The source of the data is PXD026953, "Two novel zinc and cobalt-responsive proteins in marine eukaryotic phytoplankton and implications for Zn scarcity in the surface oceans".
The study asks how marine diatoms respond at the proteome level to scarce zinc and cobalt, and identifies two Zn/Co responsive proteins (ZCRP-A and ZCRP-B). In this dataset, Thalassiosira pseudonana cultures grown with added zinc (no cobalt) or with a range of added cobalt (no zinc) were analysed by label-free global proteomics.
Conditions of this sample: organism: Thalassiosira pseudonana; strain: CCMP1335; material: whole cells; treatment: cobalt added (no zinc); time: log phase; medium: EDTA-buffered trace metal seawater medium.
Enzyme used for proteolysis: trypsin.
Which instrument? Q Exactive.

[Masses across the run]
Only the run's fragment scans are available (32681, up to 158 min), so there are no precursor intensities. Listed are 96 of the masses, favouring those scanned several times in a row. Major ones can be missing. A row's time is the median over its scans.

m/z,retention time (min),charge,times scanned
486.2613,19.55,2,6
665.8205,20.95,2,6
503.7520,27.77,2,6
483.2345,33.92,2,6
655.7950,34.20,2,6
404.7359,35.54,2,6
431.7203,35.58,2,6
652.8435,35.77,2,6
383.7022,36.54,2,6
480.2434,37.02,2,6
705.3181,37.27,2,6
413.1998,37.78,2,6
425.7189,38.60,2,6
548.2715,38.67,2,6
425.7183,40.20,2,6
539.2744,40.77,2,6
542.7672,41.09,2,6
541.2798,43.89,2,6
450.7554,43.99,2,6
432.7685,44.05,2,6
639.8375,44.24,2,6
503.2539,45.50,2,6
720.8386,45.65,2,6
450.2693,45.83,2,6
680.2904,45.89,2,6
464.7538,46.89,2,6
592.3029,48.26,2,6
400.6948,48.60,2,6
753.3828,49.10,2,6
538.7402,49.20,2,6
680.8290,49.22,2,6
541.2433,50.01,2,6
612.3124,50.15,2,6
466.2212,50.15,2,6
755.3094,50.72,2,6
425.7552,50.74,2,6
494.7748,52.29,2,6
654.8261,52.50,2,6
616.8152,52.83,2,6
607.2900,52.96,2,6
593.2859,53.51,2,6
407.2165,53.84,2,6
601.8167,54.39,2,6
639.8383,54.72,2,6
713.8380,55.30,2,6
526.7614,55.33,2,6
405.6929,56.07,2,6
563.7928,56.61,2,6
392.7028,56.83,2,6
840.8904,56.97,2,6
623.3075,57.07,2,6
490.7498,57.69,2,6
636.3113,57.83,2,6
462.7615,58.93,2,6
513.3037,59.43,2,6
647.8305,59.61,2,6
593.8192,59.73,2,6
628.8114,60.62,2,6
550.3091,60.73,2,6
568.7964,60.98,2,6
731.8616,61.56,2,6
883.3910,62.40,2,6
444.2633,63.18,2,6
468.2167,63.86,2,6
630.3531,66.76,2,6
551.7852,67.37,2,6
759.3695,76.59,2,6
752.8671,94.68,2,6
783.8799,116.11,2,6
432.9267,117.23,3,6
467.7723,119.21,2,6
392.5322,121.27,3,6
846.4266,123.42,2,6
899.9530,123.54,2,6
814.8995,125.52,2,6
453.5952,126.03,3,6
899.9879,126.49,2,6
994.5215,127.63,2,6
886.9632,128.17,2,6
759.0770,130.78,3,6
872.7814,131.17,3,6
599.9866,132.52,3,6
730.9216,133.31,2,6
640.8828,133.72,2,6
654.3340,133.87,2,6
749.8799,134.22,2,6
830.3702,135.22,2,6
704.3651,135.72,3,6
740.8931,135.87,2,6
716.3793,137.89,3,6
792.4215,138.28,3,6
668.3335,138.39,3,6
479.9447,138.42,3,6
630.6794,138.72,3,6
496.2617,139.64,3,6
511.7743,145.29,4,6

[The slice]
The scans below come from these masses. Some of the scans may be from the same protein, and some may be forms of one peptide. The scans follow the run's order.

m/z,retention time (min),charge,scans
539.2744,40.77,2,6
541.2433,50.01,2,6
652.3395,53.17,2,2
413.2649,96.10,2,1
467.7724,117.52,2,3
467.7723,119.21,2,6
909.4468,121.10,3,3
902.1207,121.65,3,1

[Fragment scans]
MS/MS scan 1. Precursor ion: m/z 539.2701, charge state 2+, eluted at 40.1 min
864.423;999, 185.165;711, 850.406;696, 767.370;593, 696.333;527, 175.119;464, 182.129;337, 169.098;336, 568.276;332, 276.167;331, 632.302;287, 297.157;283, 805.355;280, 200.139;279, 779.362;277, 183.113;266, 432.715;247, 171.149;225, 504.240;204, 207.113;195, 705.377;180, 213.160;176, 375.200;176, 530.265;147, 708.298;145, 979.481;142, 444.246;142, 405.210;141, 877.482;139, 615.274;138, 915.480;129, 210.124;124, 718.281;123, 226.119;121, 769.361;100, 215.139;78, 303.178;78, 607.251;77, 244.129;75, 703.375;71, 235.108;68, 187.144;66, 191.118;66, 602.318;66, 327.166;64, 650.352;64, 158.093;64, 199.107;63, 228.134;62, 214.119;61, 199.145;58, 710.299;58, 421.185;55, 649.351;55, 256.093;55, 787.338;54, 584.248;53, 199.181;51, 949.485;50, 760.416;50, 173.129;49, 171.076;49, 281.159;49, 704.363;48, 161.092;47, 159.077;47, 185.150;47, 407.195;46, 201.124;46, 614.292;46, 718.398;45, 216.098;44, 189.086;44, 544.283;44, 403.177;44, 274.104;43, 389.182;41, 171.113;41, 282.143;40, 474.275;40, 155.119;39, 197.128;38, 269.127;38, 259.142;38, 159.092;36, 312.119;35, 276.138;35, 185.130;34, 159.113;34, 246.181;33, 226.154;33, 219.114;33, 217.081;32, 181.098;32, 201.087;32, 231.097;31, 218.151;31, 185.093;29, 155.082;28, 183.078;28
Hits:
* QVAFQEAER [firm]
From: Prohibitin (THAPSDRAFT_26224, B8C0Q3, Thalassiosira pseudonana)
Peak identities: 175.12 = y1+, 375.20 = y3+, 504.24 = y4+, 632.30 = y5+, 779.36 = y6+, 850.41 = y7+, 949.49 = y8+, 228.13 = b2+, 158.09 = y1-NH3+, 614.29 = y5-H2O+, 615.27 = y5-NH3+, 210.12 = b2-H2O+, 281.16 = b3-H2O+, 282.14 = b3-NH3+, 200.14 = a2+, 530.27 = precursor-H2O++

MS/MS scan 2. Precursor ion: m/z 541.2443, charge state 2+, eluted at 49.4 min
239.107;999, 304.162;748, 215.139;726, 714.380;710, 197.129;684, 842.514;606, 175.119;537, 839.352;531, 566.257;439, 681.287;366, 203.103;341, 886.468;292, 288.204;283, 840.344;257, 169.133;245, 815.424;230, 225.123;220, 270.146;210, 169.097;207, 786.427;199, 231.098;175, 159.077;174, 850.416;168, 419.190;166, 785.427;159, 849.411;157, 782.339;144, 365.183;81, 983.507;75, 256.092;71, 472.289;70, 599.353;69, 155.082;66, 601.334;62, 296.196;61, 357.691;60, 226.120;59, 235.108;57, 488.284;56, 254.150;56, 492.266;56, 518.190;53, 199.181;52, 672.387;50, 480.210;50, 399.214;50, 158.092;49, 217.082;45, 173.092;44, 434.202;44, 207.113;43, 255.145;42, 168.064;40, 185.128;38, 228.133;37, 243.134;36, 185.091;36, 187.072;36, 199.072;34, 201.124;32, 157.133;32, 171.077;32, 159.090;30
Hits:
* ELGTDFDER [firm]
From: Prohibitin (THAPSDRAFT_26224, B8C0Q3, Thalassiosira pseudonana)
Peak identities: 175.12 = y1+, 304.16 = y2+, 419.19 = y3+, 566.26 = y4+, 681.29 = y5+, 782.34 = y6+, 839.35 = y7+, 243.13 = b2+, 158.09 = y1-NH3+, 225.12 = b2-H2O+, 215.14 = a2+
Probably mixed in: VPATPEEALR, 2+, precursor 541.80. Ions: 197.13 = b2+, 288.20 = y2+, 488.28 = y4+, 714.38 = y6+, 815.42 = y7+, 886.47 = y8+

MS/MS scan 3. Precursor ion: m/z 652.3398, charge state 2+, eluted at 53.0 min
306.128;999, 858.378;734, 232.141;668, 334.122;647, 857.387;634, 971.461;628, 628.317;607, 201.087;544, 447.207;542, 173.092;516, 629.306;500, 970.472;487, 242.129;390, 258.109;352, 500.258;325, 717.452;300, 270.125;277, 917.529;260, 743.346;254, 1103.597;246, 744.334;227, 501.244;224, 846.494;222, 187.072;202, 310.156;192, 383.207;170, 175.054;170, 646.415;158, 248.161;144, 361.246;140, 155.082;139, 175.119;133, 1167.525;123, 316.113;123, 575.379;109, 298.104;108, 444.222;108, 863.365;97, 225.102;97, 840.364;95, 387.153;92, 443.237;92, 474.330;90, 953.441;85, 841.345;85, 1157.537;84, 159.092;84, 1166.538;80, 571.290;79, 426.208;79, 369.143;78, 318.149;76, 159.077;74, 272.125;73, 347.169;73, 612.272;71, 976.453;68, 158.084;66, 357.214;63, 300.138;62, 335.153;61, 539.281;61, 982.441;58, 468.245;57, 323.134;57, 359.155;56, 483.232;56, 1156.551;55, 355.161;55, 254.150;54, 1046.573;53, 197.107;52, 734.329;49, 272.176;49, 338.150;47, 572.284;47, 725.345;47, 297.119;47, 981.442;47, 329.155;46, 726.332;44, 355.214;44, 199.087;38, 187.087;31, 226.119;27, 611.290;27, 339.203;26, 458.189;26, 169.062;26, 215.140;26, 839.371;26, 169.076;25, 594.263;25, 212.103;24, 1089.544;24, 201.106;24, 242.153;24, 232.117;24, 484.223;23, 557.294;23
Hits:
* AEGEAEAATIITK [firm]
From: Prohibitin (THAPSDRAFT_26224, B8C0Q3, Thalassiosira pseudonana)
Peak identities: 248.16 = y2+, 361.25 = y3+, 474.33 = y4+, 575.38 = y5+, 646.42 = y6+, 717.45 = y7+, 846.49 = y8+, 917.53 = y9+, 1046.57 = y10+, 1103.60 = y11+, 201.09 = b2+, 258.11 = b3+, 387.15 = b4+, 458.19 = b5+, 369.14 = b4-H2O+, 173.09 = a2+, 359.16 = a4+, 272.13 = int AEA, 298.10 = int EGE-H2O, 316.11 = int EGE, 357.21 = int AATI

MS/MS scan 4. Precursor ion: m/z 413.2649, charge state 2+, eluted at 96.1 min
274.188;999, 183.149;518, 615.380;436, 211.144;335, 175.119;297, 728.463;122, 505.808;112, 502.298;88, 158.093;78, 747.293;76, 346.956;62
Hits:
* PIIIDVR [fair]
* PIILDVR [speculative]
Leucine and isoleucine cannot be told apart here.
From: Prohibitin (THAPSDRAFT_26224, B8C0Q3, Thalassiosira pseudonana)
Peak identities under the best match: 175.12 = y1+, 274.19 = y2+, 502.30 = y4+, 615.38 = y5+, 728.46 = y6+, 211.14 = b2+, 158.09 = y1-NH3+, 183.15 = a2+

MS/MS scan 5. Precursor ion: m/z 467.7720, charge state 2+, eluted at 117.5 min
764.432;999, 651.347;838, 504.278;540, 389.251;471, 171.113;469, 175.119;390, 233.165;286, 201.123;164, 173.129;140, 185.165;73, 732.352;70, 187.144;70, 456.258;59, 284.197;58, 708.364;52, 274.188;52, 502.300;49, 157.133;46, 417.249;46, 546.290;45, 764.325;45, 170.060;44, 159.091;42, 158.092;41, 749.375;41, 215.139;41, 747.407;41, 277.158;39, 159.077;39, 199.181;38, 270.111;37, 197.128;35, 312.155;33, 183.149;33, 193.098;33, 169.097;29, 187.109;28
Hits:
* AVLFDTLR [firm]
From: Prohibitin (THAPSDRAFT_26224, B8C0Q3, Thalassiosira pseudonana)
Peak identities: 175.12 = y1+, 389.25 = y3+, 504.28 = y4+, 651.35 = y5+, 764.43 = y6+, 171.11 = b2+, 284.20 = b3+, 546.29 = b5+, 158.09 = y1-NH3+, 747.41 = y6-NH3+, 187.14 = int TL-CO, 197.13 = int TL-H2O, 215.14 = int TL

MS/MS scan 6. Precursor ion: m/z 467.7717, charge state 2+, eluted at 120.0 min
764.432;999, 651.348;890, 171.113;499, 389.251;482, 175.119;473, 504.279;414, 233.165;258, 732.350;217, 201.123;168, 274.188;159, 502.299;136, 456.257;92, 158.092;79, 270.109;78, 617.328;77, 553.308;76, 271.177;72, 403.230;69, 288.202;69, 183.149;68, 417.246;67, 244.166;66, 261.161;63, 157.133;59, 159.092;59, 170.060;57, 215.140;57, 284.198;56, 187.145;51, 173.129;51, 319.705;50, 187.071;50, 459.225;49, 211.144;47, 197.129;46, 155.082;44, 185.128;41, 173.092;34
The same precursor as scan 5, but 2 min later. Recurring here: that scan's b2+, b3+, y1+, y3+, y4+, y5+ and y6+.
Hits:
* AVLFDTLR [firm]
From: Prohibitin (THAPSDRAFT_26224, B8C0Q3, Thalassiosira pseudonana)
Peak identities: 175.12 = y1+, 288.20 = y2+, 389.25 = y3+, 504.28 = y4+, 651.35 = y5+, 764.43 = y6+, 171.11 = b2+, 284.20 = b3+, 158.09 = y1-NH3+, 271.18 = y2-NH3+, 187.15 = int TL-CO, 197.13 = int TL-H2O, 215.14 = int TL, 233.17 = int LF-CO, 261.16 = int LF

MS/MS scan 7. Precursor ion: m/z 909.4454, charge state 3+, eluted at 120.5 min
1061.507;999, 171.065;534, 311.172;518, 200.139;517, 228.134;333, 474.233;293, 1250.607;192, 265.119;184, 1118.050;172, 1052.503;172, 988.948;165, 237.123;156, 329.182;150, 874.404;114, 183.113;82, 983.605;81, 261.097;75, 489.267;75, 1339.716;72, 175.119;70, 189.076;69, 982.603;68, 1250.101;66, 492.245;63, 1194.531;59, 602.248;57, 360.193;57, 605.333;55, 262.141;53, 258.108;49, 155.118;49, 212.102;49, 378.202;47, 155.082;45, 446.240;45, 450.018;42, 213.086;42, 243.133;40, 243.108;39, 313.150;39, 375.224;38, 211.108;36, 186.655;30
Hits:
* NITYLPGGTSSDGGSGGGGSPGLLLNIDK, carrying a sodium ion in place of a proton (+21.982 Da) at an undetermined site [tentative]
From: Prohibitin (THAPSDRAFT_26224, B8C0Q3, Thalassiosira pseudonana), if the peptide is right
Peak identities: 262.14 = y2+, 375.22 = y3+, 489.27 = y4+, 982.60 = y9+, 1061.51 = y24++, 1118.05 = y25++, 1250.10 = y27++, 228.13 = b2+, 329.18 = b3+, 492.25 = b4+, 605.33 = b5+, 1052.50 = y24-H2O++, 211.11 = b2-NH3+, 311.17 = b3-H2O+, 474.23 = b4-H2O+, 200.14 = a2+, 155.08 = int PG, 212.10 = int PGG, 237.12 = int TY-CO, 265.12 = int TY, 313.15 = int PGGT, 360.19 = int ITY-H2O, 378.20 = int ITY, 983.61 = y9+ isotope, 1250.61 = y27++ isotope

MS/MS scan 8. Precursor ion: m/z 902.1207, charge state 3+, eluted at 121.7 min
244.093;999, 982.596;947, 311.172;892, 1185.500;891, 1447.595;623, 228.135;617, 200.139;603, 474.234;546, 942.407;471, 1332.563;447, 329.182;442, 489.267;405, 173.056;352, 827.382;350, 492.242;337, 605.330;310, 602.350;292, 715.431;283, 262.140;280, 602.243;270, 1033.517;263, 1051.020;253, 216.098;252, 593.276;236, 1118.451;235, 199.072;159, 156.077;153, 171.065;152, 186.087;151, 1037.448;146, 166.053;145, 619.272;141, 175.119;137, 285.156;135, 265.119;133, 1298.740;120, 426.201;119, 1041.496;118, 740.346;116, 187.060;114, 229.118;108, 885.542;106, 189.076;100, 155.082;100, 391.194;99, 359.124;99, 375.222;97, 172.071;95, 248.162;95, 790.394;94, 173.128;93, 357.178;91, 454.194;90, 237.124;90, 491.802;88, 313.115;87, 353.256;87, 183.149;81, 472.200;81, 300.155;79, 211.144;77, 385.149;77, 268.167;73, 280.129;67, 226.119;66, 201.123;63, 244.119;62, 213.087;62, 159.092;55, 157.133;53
Hits:
* NITYLPGGTSSDGGSGGGGSPGLLLNIDK [good]
From: Prohibitin (THAPSDRAFT_26224, B8C0Q3, Thalassiosira pseudonana)
Peak identities: 262.14 = y2+, 375.22 = y3+, 489.27 = y4+, 602.35 = y5+, 715.43 = y6+, 885.54 = y8+, 982.60 = y9+, 491.80 = y9++, 228.14 = b2+, 329.18 = b3+, 492.24 = b4+, 605.33 = b5+, 1041.50 = y24-H2O++, 311.17 = b3-H2O+, 474.23 = b4-H2O+, 200.14 = a2+, 172.07 = int GGG, 216.10 = int GGT, 268.17 = int LPG

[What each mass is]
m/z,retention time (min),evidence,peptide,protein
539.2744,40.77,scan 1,QVAFQEAER,Prohibitin (B8C0Q3)
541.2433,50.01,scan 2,ELGTDFDER,Prohibitin (B8C0Q3)
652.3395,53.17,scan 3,AEGEAEAATIITK,Prohibitin (B8C0Q3)
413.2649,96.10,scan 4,PIIIDVR (I or L uncertain),Prohibitin (B8C0Q3)
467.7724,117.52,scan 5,AVLFDTLR,Prohibitin (B8C0Q3)
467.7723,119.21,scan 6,AVLFDTLR,Prohibitin (B8C0Q3)
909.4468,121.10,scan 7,"NITYLPGGTSSDGGSGGGGSPGLLLNIDK plus a sodium ion in place of a proton (+21.982 Da), site not determined (only a guess)","Prohibitin (B8C0Q3), if the peptide is right"
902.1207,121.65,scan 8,NITYLPGGTSSDGGSGGGGSPGLLLNIDK,Prohibitin (B8C0Q3)

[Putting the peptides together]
- Scans 1, 2, 3, 4, 5, 6 and 8: 6 peptides of Prohibitin (THAPSDRAFT_26224, B8C0Q3, Thalassiosira pseudonana). These scans cover residues 35-42, 64-70, 109-117, 187-195, 214-226 and 256-284 of its 284 residues. Scan 7 may belong here too.